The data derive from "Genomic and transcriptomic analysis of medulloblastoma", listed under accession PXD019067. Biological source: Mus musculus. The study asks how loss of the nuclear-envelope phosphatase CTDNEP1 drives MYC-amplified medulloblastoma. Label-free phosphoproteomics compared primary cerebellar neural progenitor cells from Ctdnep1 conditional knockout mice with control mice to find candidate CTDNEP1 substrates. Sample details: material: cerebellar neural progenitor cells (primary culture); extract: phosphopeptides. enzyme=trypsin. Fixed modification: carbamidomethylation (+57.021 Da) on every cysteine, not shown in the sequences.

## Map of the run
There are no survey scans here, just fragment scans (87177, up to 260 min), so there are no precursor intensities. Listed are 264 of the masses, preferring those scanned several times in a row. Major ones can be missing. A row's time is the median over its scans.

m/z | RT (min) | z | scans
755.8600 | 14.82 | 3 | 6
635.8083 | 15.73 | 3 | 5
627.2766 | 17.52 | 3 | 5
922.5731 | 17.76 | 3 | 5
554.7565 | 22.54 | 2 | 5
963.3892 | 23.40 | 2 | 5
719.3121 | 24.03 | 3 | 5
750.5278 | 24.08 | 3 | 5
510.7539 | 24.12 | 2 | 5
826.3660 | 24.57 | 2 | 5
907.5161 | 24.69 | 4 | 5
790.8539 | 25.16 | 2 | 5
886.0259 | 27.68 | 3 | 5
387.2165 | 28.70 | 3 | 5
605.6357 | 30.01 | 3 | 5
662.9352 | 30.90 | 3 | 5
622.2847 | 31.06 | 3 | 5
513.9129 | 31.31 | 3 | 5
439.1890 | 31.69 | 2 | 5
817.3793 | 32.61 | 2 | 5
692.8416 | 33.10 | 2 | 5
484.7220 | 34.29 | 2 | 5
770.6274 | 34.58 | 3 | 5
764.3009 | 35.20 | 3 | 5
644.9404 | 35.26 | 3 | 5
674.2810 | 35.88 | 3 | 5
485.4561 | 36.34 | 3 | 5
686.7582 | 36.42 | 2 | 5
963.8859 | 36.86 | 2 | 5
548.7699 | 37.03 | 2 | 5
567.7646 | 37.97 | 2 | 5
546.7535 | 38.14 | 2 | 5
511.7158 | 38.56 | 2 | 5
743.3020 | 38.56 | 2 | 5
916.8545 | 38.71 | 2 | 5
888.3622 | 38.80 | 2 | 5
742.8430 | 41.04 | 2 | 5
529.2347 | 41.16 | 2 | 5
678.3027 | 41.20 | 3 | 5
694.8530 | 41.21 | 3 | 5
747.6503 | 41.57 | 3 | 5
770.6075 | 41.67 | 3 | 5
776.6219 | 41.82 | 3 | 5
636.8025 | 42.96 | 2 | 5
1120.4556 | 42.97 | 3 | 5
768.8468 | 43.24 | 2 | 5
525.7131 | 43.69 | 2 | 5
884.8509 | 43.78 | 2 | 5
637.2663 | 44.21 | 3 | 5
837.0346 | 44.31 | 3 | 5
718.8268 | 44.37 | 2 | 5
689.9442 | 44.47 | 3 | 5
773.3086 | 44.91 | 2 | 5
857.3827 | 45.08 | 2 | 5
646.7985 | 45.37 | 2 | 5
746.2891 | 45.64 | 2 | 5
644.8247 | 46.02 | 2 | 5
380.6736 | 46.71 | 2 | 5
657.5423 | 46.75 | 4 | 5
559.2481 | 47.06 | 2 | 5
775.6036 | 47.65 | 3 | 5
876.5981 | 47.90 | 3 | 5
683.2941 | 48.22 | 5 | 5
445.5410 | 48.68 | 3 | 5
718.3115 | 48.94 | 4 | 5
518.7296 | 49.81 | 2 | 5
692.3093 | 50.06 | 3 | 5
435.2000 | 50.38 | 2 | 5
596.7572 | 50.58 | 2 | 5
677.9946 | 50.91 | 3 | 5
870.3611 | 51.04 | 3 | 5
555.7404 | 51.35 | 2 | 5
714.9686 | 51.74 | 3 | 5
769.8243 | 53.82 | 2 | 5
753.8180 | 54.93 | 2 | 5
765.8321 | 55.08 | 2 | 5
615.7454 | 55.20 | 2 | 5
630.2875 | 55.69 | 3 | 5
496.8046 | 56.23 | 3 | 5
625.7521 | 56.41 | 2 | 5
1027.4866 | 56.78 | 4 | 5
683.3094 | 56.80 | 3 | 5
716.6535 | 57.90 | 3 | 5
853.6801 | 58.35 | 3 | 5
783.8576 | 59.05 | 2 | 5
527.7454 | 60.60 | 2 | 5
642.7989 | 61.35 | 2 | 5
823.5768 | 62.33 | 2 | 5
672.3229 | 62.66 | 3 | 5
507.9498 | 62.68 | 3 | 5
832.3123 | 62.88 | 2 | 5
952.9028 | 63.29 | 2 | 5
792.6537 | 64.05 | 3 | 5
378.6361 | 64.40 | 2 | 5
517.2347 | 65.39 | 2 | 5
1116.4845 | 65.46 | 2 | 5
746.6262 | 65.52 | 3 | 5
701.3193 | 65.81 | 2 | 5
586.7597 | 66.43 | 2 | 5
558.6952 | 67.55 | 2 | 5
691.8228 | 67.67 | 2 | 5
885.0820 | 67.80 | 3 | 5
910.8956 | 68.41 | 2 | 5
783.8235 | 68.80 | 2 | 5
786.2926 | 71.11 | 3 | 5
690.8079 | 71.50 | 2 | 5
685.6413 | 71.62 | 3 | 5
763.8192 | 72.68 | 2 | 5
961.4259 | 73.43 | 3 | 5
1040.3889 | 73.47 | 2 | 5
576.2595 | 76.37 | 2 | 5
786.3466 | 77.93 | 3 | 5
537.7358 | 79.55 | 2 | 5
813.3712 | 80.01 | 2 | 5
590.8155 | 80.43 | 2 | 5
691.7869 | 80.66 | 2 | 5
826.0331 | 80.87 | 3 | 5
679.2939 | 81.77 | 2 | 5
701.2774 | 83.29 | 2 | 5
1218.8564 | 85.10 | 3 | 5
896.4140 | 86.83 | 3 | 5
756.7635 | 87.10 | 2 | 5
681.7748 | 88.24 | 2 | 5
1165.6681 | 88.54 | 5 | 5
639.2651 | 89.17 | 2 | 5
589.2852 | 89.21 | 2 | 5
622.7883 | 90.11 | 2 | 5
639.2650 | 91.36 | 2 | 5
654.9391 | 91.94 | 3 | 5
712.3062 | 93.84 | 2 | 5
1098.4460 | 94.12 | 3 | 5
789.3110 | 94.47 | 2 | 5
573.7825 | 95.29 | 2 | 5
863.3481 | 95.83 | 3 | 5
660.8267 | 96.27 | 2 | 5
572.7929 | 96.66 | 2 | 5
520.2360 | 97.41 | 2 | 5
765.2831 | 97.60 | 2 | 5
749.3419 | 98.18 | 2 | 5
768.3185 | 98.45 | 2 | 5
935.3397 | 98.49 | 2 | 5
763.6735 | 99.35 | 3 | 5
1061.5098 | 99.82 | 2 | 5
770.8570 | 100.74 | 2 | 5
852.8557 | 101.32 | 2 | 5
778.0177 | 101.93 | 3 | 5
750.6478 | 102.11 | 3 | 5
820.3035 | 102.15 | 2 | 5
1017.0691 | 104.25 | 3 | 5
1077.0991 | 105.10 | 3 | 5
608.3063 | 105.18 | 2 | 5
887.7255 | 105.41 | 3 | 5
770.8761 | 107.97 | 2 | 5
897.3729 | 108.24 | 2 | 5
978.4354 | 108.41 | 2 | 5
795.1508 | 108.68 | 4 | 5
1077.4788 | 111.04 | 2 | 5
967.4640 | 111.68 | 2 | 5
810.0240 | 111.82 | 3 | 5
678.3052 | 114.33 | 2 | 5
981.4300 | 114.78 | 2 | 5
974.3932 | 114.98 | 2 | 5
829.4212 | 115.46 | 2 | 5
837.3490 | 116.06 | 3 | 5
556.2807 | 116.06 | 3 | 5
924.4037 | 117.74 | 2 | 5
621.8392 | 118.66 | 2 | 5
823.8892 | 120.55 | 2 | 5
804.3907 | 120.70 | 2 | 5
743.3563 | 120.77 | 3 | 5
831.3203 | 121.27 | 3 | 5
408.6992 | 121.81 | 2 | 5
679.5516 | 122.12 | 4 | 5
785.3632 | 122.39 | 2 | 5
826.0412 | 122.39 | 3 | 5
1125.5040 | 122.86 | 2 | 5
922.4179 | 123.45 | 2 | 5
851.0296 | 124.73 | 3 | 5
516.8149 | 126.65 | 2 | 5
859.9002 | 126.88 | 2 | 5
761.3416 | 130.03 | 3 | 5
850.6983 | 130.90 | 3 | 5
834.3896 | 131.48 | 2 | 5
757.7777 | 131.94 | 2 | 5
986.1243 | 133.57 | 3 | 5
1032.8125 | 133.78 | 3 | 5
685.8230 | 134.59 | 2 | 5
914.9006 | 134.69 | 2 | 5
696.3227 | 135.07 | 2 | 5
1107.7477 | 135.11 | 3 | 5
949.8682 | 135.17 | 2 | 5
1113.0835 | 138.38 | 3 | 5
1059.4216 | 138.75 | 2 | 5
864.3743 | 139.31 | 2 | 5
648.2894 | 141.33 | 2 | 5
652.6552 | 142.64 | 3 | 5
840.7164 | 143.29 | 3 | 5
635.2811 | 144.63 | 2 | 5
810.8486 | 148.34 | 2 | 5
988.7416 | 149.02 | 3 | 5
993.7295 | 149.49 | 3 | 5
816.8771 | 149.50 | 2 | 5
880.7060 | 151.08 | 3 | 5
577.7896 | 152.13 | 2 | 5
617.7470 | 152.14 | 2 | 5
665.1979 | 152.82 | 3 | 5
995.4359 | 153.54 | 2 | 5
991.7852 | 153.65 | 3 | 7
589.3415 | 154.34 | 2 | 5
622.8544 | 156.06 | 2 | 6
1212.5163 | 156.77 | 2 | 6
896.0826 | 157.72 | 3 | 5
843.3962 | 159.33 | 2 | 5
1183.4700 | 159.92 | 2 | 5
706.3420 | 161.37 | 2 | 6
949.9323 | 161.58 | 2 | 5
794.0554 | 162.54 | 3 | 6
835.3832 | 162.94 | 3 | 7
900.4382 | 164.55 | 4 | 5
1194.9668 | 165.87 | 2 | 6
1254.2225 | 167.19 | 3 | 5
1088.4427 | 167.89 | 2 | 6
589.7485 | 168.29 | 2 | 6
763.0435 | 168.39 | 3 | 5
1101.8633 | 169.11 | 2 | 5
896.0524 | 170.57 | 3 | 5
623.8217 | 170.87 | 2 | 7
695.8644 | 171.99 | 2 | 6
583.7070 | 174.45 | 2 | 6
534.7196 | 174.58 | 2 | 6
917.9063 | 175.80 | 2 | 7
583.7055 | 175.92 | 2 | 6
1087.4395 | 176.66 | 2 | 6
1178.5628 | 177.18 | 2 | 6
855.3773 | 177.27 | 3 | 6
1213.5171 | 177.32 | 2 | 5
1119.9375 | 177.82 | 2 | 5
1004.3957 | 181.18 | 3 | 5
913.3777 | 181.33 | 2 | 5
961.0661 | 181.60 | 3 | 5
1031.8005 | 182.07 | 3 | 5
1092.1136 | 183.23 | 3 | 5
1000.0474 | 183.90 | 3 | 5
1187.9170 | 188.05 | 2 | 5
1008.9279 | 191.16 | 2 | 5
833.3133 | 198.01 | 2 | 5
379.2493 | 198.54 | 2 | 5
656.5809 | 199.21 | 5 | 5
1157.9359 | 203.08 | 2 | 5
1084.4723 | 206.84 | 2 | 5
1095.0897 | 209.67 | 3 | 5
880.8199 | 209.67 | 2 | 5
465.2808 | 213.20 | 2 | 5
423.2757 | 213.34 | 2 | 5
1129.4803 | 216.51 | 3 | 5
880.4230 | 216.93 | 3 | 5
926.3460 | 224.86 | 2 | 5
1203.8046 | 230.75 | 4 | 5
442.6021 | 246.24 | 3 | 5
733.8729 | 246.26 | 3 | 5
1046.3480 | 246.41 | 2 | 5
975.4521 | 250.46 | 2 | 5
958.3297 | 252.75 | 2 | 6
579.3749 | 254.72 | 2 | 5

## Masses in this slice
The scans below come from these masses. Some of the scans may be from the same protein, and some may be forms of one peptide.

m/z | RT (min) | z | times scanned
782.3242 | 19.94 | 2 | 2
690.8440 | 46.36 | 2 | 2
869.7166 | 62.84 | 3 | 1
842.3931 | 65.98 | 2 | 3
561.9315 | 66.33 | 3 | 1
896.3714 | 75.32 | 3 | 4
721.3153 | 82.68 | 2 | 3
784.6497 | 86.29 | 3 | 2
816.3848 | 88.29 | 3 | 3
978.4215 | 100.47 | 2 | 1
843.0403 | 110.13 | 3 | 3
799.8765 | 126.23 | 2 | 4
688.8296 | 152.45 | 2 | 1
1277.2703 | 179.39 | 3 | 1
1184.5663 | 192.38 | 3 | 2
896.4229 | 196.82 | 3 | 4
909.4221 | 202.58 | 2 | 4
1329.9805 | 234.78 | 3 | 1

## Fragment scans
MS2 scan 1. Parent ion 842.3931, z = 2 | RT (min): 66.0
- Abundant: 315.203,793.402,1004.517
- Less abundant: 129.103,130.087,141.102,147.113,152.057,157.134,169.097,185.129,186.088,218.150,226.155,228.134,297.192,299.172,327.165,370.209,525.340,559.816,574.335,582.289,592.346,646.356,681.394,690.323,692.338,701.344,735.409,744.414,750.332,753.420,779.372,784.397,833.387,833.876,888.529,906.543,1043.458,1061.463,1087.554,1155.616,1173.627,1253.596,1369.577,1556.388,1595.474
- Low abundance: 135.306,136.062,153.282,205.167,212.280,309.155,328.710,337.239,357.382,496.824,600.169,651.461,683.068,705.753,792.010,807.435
Ranked matches:
1) ALNAET[Phospho]PKSS[Phospho]PLPAK | 0.95
Annotation:
129.103: y1-H2O
130.087: y1-NH3
141.102: int. PA-CO
147.113: y1
157.134: a2
169.097: int. PA
185.129: b2
186.088: int. NA
218.150: y2
226.155: int. PK
228.134: int. LN
297.192: y3-H2O
299.172: b3
315.203: y3
370.209: b4
525.340: y5
582.289: b6-H3PO4
681.394: y7-H3PO4
690.323: int. PKSS[Phospho]PL
692.338: y6
701.344: y13-H3PO4^2
750.332: y13^2
779.372: y7
793.402: p-H3PO4^2
807.435: b8-H3PO4
833.387: p-H2O^2
833.876: p-NH3^2
906.543: y9-H3PO4
1004.517: y9
1061.463: b10-H3PO4
1087.554: y10-H3PO4
1369.577: b12

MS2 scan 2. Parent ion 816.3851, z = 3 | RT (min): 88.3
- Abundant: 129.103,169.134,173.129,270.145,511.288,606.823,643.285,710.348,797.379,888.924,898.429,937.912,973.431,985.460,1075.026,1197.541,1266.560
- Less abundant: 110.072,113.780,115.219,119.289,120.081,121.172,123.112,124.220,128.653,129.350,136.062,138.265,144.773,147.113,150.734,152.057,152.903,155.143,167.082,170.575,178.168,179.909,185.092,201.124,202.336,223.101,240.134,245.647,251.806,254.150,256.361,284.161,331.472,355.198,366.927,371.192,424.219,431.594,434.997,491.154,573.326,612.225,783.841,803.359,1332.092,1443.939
Ranked matches:
1) LSSLTAPVGEKS[Phospho]PDSTSPSYSTR | 0.90
Annotation:
167.082: int. SP-H2O
173.129: a2
185.092: int. SP
201.124: b2
254.150: int. PVG
270.145: b3-H2O
511.288: int. PVGEK
573.326: b6
710.348: y6
797.379: y7
888.924: y17-H3PO4^2
898.429: y8
937.912: y17^2
973.431: y18^2
985.460: y9
1075.026: y21-H3PO4^2
1197.541: y11
1266.560: y12-H3PO4

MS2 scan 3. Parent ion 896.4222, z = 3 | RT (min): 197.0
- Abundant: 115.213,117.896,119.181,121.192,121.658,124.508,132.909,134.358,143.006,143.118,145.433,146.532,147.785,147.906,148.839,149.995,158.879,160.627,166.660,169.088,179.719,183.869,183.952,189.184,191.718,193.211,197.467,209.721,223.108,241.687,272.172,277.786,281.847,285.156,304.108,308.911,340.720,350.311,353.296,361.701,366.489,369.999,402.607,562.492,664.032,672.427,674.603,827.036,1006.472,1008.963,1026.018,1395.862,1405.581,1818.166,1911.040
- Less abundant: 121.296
Ranked matches:
1) GLNLDGTPALSTLGGFS[Phospho]PASKPSS[Phospho]PR | 0.35
2) GLNLDGTPALSTLGGFS[Phospho]PAS[Phospho]KPSSPR | 0.10
3) GLNLDGTPALSTLGGFS[Phospho]PASKPS[Phospho]SPR | 0.05
Localization is not certain.
Annotation, taking the likeliest candidate:
143.118: a2
272.172: y2
285.156: b3
1006.472: y9
1008.963: y19^2

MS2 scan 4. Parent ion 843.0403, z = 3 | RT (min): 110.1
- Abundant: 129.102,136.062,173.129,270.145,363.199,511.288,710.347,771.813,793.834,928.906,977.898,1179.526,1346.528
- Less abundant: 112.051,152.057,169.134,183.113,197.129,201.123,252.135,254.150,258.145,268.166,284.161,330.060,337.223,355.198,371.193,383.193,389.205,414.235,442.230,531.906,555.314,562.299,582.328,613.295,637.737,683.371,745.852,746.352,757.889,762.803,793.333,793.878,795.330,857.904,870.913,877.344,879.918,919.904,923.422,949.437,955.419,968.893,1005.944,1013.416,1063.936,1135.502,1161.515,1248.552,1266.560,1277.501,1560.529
Against scan 2, the neutral mass is about 79.97 Da heavier. Shared peaks include that scan's b2 and y6. Shifted by that mass, divided by the ion's charge: that scan's y7 to 877.344, y11 to 1277.501, y17^2 to 977.898, y18^2 to 1013.416.
Ranked matches:
1) LSSLTAPVGEKS[Phospho]PDSTS[Phospho]PSYSTR | 0.80
Annotation:
173.129: a2
183.113: b2-H2O
201.123: b2
254.150: int. PVG
268.166: int. APV
270.145: b3-H2O
363.199: y3
383.193: int. PVGE
389.205: int. SSLT
414.235: int. VGEK
511.288: int. PVGEK
555.314: b6-H2O
613.295: y5
710.347: y6
877.344: y7
928.906: y17-H3PO4^2
968.893: y17-H2O^2
977.898: y17^2
1013.416: y18^2
1063.936: y19^2
1179.526: y11-H3PO4
1277.501: y11
1346.528: y12-H3PO4

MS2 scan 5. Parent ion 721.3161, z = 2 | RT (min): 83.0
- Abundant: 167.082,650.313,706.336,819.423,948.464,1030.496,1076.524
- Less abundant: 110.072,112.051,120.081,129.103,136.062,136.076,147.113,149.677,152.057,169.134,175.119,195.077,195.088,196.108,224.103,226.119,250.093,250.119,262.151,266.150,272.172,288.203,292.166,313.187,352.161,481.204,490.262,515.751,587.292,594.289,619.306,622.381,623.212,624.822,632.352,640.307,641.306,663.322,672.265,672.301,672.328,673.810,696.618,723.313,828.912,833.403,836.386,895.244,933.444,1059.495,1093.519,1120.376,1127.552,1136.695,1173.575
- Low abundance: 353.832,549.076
Ranked matches:
1) TS[Phospho]PQELSEEVSR | 0.85
2) T[Phospho]SPQELSEEVSR | 0.15
Localization is not certain.
Annotation, taking the likeliest candidate:
175.119: y1
262.151: y2
490.262: y4
587.292: y10^2
619.306: y5
623.212: b5
672.328: p-H3PO4^2
706.336: y6
819.423: y7
948.464: y8
1059.495: y9-NH3
1076.524: y9
1173.575: y10

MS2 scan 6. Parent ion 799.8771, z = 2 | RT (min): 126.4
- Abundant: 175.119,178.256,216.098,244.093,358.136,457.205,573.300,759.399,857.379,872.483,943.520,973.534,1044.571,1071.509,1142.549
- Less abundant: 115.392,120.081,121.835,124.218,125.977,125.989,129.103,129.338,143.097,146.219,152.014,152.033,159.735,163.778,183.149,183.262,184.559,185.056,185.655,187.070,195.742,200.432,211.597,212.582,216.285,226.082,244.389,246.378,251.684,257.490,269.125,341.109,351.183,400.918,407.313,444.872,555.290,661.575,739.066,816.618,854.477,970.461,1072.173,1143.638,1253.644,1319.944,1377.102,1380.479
Ranked matches:
1) NENVATLSVSS[Phospho]LER | 0.60
2) NENVATLSVS[Phospho]SLER | 0.40
Localization is not certain.
Annotation, taking the likeliest candidate:
175.119: y1
216.098: a2
226.082: b2-H2O
244.093: b2
341.109: b3-NH3
358.136: b3
457.205: b4
573.300: y5-H3PO4
759.399: y7-H3PO4
857.379: y7
872.483: y8-H3PO4
970.461: y8
973.534: y9-H3PO4
1044.571: y10-H3PO4
1071.509: y9
1142.549: y10
1143.638: y11-H3PO4

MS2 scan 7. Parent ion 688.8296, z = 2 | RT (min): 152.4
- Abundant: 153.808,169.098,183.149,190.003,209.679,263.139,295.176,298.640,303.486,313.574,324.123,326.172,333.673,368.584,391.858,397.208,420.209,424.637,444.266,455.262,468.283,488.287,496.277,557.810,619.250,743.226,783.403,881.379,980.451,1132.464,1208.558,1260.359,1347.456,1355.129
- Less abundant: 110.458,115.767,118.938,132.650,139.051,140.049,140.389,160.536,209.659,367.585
Ranked matches:
1) APLDVPES[Phospho]PKPF | 0.85
Annotation:
169.098: b2
263.139: y2
326.172: int. PLD
397.208: b4
468.283: a5
488.287: y4
496.277: b5
619.250: int. PES[Phospho]PK
783.403: y7-H3PO4
881.379: y7
980.451: y8
1208.558: y10

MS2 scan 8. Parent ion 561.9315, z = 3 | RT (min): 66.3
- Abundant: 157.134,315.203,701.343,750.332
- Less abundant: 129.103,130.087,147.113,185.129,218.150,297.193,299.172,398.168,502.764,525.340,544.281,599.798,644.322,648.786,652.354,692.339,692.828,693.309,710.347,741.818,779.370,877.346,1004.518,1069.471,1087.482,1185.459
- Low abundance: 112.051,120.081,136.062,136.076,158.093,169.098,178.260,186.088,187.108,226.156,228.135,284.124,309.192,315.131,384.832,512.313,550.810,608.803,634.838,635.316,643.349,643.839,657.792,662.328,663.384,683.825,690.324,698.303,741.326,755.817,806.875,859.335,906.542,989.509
Same neutral mass as scan 1, in a different charge state and at about the same time. The peaks in common include that scan's y1, y2, y3, y5, y6, y7, y9 and y13^2.
Ranked matches:
1) ALNAET[Phospho]PKSS[Phospho]PLPAK | 0.95
Annotation:
129.103: y1-H2O
130.087: y1-NH3
147.113: y1
157.134: a2
158.093: int. NA-CO
169.098: int. PA
185.129: b2
186.088: int. NA
218.150: y2
226.156: int. PK
228.135: int. LN
297.193: y3-H2O
299.172: b3
315.131: int. NAE
315.203: y3
502.764: y9^2
525.340: y5
544.281: y10-H3PO4^2
608.803: y11-H3PO4^2
644.322: y12-H3PO4^2
648.786: y11-H2O^2
657.792: y11^2
690.324: int. PKSS[Phospho]PL
692.339: y6
693.309: y12^2
701.343: y13-H3PO4^2
741.326: y13-H2O^2
741.818: y13-NH3^2
750.332: y13^2
779.370: y7
806.875: y14^2
906.542: y9-H3PO4
1004.518: y9

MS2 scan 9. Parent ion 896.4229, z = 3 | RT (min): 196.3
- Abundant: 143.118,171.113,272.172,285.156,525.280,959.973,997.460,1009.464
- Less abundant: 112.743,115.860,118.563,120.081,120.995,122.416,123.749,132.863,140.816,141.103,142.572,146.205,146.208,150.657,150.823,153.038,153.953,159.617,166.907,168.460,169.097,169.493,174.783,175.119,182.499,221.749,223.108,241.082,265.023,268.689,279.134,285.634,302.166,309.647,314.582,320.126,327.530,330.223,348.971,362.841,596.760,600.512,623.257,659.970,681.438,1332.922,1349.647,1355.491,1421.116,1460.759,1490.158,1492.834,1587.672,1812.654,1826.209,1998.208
Ranked matches:
1) GLNLDGTPALSTLGGFS[Phospho]PASKPSS[Phospho]PR | 0.35
2) GLNLDGTPALSTLGGFSPAS[Phospho]KPSS[Phospho]PR | 0.15
Localization is not certain.
Annotation, taking the likeliest candidate:
120.081: imm. F
143.118: a2
171.113: b2
175.119: y1
272.172: y2
285.156: b3
525.280: y5-H3PO4
623.257: y5
959.973: y19-H3PO4^2

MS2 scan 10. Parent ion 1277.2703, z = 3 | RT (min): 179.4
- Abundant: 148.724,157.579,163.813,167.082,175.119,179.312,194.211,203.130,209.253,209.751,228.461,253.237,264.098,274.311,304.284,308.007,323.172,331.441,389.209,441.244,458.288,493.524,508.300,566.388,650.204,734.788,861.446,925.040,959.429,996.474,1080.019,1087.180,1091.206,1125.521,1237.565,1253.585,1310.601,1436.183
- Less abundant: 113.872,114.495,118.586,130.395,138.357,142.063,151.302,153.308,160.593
Ranked matches:
1) NPS[Phospho]GPVVDLPSTAQVEPSVTYTSLGQETEEEPHVR | 0.60
Annotation:
175.119: y1
508.300: y4
861.446: b9-H3PO4
959.429: b9
996.474: y8
1080.019: y19^2
1125.521: y9
1253.585: y10
1310.601: y11
1436.183: y26^2

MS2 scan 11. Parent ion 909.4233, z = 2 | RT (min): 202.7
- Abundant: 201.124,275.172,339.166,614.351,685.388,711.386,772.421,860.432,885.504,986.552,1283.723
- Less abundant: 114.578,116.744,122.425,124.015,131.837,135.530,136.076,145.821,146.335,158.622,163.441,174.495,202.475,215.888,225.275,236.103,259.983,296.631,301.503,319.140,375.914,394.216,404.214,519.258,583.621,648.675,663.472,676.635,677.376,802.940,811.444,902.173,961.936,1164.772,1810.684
Ranked matches:
1) SLS[Phospho]S[Phospho]PTVTLSAPLEGAK | 0.75
2) S[Phospho]LSS[Phospho]PTVTLSAPLEGAK | 0.15
Localization is not certain.
Annotation, taking the likeliest candidate:
201.124: b2
275.172: y3
404.214: y4
614.351: y6
685.388: y7
772.421: y8
860.432: p-H3PO4^2
885.504: y9
986.552: y10
1283.723: y13

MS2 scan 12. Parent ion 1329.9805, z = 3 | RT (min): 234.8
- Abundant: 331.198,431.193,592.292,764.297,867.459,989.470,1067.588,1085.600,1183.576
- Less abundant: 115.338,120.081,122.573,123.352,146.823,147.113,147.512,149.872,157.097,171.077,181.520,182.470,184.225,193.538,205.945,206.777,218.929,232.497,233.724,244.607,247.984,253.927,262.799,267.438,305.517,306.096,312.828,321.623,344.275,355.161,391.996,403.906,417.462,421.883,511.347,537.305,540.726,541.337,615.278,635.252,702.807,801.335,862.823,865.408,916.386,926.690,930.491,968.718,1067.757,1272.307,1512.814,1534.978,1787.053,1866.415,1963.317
Ranked matches:
1) [Gln->pyro-Glu]-QAFTPSSTMMEVFLQEKPPAVATSTAAPPPPSS[Phospho]PLPSK | 0.45
2) [Gln->pyro-Glu]-QAFTPSSTMMEVFLQEKPPAVATSTAAPPPPS[Phospho]SPLPSK | 0.10
Localization is not certain.
Annotation, taking the likeliest candidate:
120.081: imm. F
147.113: y1
157.097: y3-H2O^2
331.198: y3
431.193: b4
537.305: int. PPAVAT
541.337: y5
592.292: y11^2
615.278: b6
635.252: int. PSSTMM
916.386: b9-H2O
989.470: y9
1085.600: y11-H3PO4
1183.576: y11

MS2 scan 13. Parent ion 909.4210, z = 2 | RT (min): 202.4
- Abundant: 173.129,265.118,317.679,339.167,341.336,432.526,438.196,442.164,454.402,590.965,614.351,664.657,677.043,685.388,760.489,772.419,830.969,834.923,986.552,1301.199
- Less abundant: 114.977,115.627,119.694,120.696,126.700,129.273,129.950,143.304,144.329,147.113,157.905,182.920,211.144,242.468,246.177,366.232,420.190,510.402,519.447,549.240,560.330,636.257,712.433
Ranked matches:
1) S[Phospho]LSS[Phospho]PTVTLSAPLEGAK | 0.60
2) SLS[Phospho]S[Phospho]PTVTLSAPLEGAK | 0.15
3) S[Phospho]LS[Phospho]SPTVTLSAPLEGAK | 0.10
Localization is not certain.
Annotation, taking the likeliest candidate:
147.113: y1
614.351: y6
685.388: y7
772.419: y8
986.552: y10

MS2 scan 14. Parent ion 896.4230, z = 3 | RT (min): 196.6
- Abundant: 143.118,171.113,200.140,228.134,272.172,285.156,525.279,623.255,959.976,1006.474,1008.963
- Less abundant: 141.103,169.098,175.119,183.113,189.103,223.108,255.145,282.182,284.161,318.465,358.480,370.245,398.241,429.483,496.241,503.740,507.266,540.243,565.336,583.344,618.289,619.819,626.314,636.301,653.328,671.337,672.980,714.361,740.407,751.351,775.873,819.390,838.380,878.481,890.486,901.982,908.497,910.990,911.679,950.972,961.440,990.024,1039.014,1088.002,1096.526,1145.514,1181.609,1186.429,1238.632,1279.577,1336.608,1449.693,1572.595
Ranked matches:
1) GLNLDGTPALSTLGGFS[Phospho]PASKPSS[Phospho]PR | 0.90
2) GLNLDGTPALSTLGGFS[Phospho]PASKPS[Phospho]SPR | 0.05
Localization is not certain.
Annotation, taking the likeliest candidate:
141.103: int. PA-CO
143.118: a2
169.098: int. PA
171.113: b2
175.119: y1
200.140: int. LN-CO
228.134: int. LN
255.145: y2-NH3
272.172: y2
282.182: int. PAL
285.156: b3
370.245: a4
398.241: b4
496.241: b5-NH3
503.740: y9^2
525.279: y5-H3PO4
583.344: int. PALSTL
623.255: y5
653.328: b7-H2O
671.337: b7
740.407: y7-H3PO4
751.351: y6
775.873: y15-H3PO4^2
819.390: y16-H3PO4^2
838.380: y7
908.497: y9-H3PO4
959.976: y19-H3PO4^2
1006.474: y9
1008.963: y19^2
1039.014: y21-H3PO4^2
1088.002: y21^2
1096.526: y22-H3PO4^2
1145.514: y22^2
1279.577: y12-H3PO4
1336.608: y13-H3PO4
1449.693: y14-H3PO4

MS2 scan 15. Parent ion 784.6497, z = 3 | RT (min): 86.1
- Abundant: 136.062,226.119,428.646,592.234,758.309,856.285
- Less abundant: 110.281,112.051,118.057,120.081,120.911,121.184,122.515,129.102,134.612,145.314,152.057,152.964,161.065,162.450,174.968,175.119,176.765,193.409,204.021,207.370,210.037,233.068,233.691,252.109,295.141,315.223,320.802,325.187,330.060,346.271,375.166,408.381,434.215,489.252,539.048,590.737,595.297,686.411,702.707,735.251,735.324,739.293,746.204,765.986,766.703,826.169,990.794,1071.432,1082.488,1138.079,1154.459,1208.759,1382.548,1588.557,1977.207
Ranked matches:
1) NHLS[Phospho]PQEGGATPQVPS[Phospho]PCCR | 0.90
Annotation:
175.119: y1
252.109: b2
325.187: int. PQV
428.646: y6^2
434.215: b4-H3PO4
590.737: y9^2
592.234: y4
739.293: b6-H2O
758.309: y6-H3PO4
856.285: y6
1071.432: b10
1082.488: y9-H3PO4
1154.459: b11-H2O

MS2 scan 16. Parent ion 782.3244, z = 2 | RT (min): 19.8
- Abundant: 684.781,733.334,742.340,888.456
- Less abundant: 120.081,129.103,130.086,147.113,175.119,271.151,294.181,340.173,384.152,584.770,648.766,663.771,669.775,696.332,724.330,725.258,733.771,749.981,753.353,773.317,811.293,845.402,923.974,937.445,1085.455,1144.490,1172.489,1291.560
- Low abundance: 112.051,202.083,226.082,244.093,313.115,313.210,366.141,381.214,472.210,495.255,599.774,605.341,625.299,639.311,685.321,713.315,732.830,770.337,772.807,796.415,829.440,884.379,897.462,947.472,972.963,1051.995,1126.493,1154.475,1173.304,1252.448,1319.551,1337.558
Ranked matches:
1) RNS[Phospho]CNVGGGSGGSFK | 0.99
Annotation:
120.081: imm. F
129.103: y1-H2O
130.086: y1-NH3
147.113: y1
202.083: int. GGS
271.151: b2
294.181: y2
340.173: b3-H3PO4
381.214: y3
495.255: y5
639.311: y7
696.332: y8
713.315: b6-H3PO4
733.334: p-H3PO4^2
753.353: y9
770.337: b7-H3PO4
773.317: p-H2O^2
811.293: b6
884.379: b9-H3PO4
1085.455: b12-H3PO4
1126.493: y12
1172.489: b13-H3PO4
1252.448: b13-H2O
1319.551: b14-H3PO4

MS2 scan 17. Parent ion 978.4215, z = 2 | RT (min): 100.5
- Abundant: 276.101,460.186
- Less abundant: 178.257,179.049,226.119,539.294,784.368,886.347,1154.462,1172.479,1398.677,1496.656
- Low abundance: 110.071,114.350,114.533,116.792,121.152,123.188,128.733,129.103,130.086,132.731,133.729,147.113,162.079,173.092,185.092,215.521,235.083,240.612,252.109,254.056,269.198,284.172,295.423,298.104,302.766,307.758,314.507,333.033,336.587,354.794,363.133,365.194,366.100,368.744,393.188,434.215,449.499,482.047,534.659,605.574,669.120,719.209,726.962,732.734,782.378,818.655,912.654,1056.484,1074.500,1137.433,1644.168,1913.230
Ranked matches:
1) NHLS[Phospho]PQEGGATPQVPSPC | 0.99
Annotation:
110.071: imm. H
173.092: int. AT
179.049: y1
185.092: int. PS
226.119: int. PQ
235.083: b2-NH3
252.109: b2
276.101: y2
363.133: y3
365.194: b3
434.215: b4-H3PO4
460.186: y4
784.368: y7
886.347: b7
1074.500: b11-H3PO4
1154.462: b11-H2O
1172.479: b11
1398.677: b14-H3PO4
1496.656: b14

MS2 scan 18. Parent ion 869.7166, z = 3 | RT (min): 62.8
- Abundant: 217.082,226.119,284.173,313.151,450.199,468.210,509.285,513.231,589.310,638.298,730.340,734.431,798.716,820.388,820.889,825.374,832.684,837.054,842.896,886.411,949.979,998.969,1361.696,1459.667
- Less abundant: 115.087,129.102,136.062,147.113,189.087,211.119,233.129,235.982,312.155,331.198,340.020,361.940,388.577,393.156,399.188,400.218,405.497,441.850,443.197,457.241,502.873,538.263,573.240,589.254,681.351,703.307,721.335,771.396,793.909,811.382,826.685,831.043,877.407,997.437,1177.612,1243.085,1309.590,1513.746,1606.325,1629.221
Ranked matches:
1) DTLS[Phospho]NPQSPQPSPYNS[Phospho]PKPQHK | 0.90
2) DT[Phospho]LSNPQSPQPSPYNS[Phospho]PKPQHK | 0.05
Localization is not certain.
Annotation, taking the likeliest candidate:
129.102: y1-H2O
147.113: y1
189.087: a2
217.082: b2
226.119: int. PQ
284.173: y2
312.155: b3-H2O
313.151: int. PQS
393.156: int. S[Phospho]PK
399.188: b4-H3PO4
509.285: y4
513.231: b5-H3PO4
538.263: int. PQSPQ
589.310: y10-H3PO4^2
638.298: y10^2
681.351: y12-H3PO4^2
721.335: y12-H2O^2
730.340: y12^2
734.431: y6
793.909: y14-H3PO4^2
825.374: b8-H3PO4
837.054: p-H3PO4^3
842.896: y14^2
877.407: y15-H2O^2
886.411: y15^2
949.979: y17-H3PO4^2
998.969: y17^2
1177.612: y10-H3PO4
1361.696: y12-H3PO4
1459.667: y12

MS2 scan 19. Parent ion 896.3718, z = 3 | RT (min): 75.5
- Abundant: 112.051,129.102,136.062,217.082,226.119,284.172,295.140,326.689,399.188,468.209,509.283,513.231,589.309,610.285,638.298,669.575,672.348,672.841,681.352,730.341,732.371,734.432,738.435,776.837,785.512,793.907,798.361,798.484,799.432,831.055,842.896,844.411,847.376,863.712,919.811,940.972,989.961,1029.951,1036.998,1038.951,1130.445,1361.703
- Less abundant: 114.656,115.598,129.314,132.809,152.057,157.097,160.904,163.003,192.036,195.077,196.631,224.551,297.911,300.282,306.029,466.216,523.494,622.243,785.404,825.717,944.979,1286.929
Compared with scan 18, the neutral mass is about 79.97 Da heavier. The peaks in common include that scan's b2, y2, y4, y6, y10^2, y12^2 and y14^2. Moved by the same mass, divided by the ion's charge: that scan's y17^2 to 1038.951.
Ranked matches:
1) DTLS[Phospho]NPQS[Phospho]PQPSPYNS[Phospho]PKPQHK | 0.85
Annotation:
129.102: y1-H2O
217.082: b2
226.119: int. PQ
284.172: y2
399.188: b4-H3PO4
509.283: y4
513.231: b5-H3PO4
589.309: y10-H3PO4^2
610.285: b6-H3PO4
638.298: y10^2
681.352: y12-H3PO4^2
730.341: y12^2
734.432: y6
793.907: y14-H3PO4^2
842.896: y14^2
863.712: p-H3PO4^3
989.961: y17-H3PO4^2
1029.951: y17-H2O^2
1038.951: y17^2
1130.445: b10-H3PO4
1361.703: y12-H3PO4

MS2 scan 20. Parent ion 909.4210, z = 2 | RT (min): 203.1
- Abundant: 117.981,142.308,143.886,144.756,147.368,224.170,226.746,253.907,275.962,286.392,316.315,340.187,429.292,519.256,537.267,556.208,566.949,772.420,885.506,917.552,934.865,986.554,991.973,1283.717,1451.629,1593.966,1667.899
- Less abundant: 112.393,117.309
Ranked matches:
1) S[Phospho]LSS[Phospho]PTVTLSAPLEGAK | 0.65
2) S[Phospho]LS[Phospho]SPTVTLSAPLEGAK | 0.15
3) SLS[Phospho]S[Phospho]PTVTLSAPLEGAK | 0.10
Localization is not certain.
Annotation, taking the likeliest candidate:
340.187: int. PLE
772.420: y8
885.506: y9
986.554: y10
1283.717: y13

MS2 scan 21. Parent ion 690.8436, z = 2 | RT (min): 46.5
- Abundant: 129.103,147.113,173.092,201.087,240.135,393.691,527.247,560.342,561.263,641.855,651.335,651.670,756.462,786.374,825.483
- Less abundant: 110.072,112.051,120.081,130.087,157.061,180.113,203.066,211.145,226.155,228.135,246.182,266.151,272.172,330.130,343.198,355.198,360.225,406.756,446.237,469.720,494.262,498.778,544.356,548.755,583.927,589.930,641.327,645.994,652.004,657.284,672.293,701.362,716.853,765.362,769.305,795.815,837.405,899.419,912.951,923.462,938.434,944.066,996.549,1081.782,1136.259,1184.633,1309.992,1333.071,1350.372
Ranked matches:
1) AEEKS[Phospho]PVSINVK | 0.99
Annotation:
129.103: y1-H2O
130.087: y1-NH3
147.113: y1
173.092: a2
201.087: b2
246.182: y2
330.130: b3
343.198: y3-NH3
360.225: y3
527.247: b5-H3PO4
560.342: y5
641.855: p-H3PO4^2
756.462: y7
825.483: y8-H3PO4
923.462: y8

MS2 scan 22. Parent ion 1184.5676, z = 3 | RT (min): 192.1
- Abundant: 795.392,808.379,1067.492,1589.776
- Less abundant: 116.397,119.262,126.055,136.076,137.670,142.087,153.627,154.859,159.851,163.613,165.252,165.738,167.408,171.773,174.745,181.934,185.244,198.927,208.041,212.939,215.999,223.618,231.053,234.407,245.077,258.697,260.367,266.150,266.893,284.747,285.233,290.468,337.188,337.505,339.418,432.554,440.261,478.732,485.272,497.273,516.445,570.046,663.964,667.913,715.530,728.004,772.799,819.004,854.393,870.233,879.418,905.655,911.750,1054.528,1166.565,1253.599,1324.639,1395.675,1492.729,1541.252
Ranked matches:
1) DEVVS[Phospho]PLPSALQGSSGSLSAPPAASVTSAPSTSSSSR | 0.75
2) DEVVSPLPS[Phospho]ALQGSSGSLSAPPAASVTSAPSTSSSSR | 0.10
Localization is not certain.
Annotation, taking the likeliest candidate:
245.077: b2
266.150: int. APP
337.188: int. APPA
497.273: int. PSALQ
795.392: y17^2
808.379: y8
879.418: y9
1067.492: y11
1166.565: y12
1253.599: y13
1324.639: y14
1395.675: y15
1492.729: y16
1589.776: y17

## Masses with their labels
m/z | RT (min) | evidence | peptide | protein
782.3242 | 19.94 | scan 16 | RNS[Phospho]CNVGGGSGGSFK | Mepce
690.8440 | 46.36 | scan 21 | AEEKS[Phospho]PVSINVK | Ccnl1
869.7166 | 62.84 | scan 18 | DTLS[Phospho]NPQSPQPSPYNS[Phospho]PKPQHK (site uncertain) | Nedd4l
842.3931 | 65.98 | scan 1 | ALNAET[Phospho]PKSS[Phospho]PLPAK | Mepce
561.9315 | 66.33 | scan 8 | ALNAET[Phospho]PKSS[Phospho]PLPAK | Mepce
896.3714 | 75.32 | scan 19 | DTLS[Phospho]NPQS[Phospho]PQPSPYNS[Phospho]PKPQHK | Nedd4l
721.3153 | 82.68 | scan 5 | TS[Phospho]PQELSEEVSR (site uncertain) | Nedd4l
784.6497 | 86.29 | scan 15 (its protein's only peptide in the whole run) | NHLS[Phospho]PQEGGATPQVPS[Phospho]PCCR | Senp3 (rests on one peptide)
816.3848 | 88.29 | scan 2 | LSSLTAPVGEKS[Phospho]PDSTSPSYSTR | Trappc12
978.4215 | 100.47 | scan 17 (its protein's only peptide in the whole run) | NHLS[Phospho]PQEGGATPQVPSPC | Senp3 (rests on one peptide)
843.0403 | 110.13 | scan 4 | LSSLTAPVGEKS[Phospho]PDSTS[Phospho]PSYSTR (uncertain) | Trappc12, if the peptide is right
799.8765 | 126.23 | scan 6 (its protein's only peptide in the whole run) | NENVATLSVSS[Phospho]LER (site uncertain) | Adgrb1 (rests on one peptide)
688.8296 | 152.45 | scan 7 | APLDVPES[Phospho]PKPF | Trappc12
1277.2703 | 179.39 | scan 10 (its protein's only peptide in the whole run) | NPS[Phospho]GPVVDLPSTAQVEPSVTYTSLGQETEEEPHVR (uncertain) | Slc35f1, if the peptide is right (rests on one peptide)
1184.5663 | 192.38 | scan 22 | DEVVS[Phospho]PLPSALQGSSGSLSAPPAASVTSAPSTSSSSR (site uncertain) | Mepce
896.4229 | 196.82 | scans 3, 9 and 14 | GLNLDGTPALSTLGGFS[Phospho]PASKPSS[Phospho]PR (site uncertain) | Ccnl1
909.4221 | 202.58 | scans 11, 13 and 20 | SLS[Phospho]S[Phospho]PTVTLSAPLEGAK (site uncertain) | Nedd4l
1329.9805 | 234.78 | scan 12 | [Gln->pyro-Glu]-QAFTPSSTMMEVFLQEKPPAVATSTAAPPPPSS[Phospho]PLPSK (only a guess) | Ubap2l, if the peptide is right

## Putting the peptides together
- Scans 1, 8, 16 and 22: 3 peptides of 7SK snRNA methylphosphate capping enzyme (Mepce, Q8K3A9). These scans cover residues 124-138, 183-197 and 303-339 of its 666 residues.
- Scans 2 and 7: 2 peptides of Trafficking protein particle complex subunit 12 (Trappc12, Q8K2L8). These scans cover residues 298-320 and 331-342 of its 797 residues. Scan 4 may belong here too.
- Scans 5, 11, 18, 19 and 20: 3 peptides of E3 ubiquitin-protein ligase NEDD4-like (Nedd4l, Q8CFI0). These scans cover residues 331-342, 475-491 and 501-522 of its 1004 residues. Scan 13 may belong here too.
- Scans 14 and 21: 2 peptides of Cyclin-L1 (Ccnl1, Q52KE7). These scans cover residues 325-350 and 354-365 of its 532 residues. Scans 3 and 9 may belong here too.
- Scans 15 and 17: 2 peptides of Sentrin-specific protease 3 (Senp3, Q9EP97). These scans cover residues 160-179 of its 568 residues.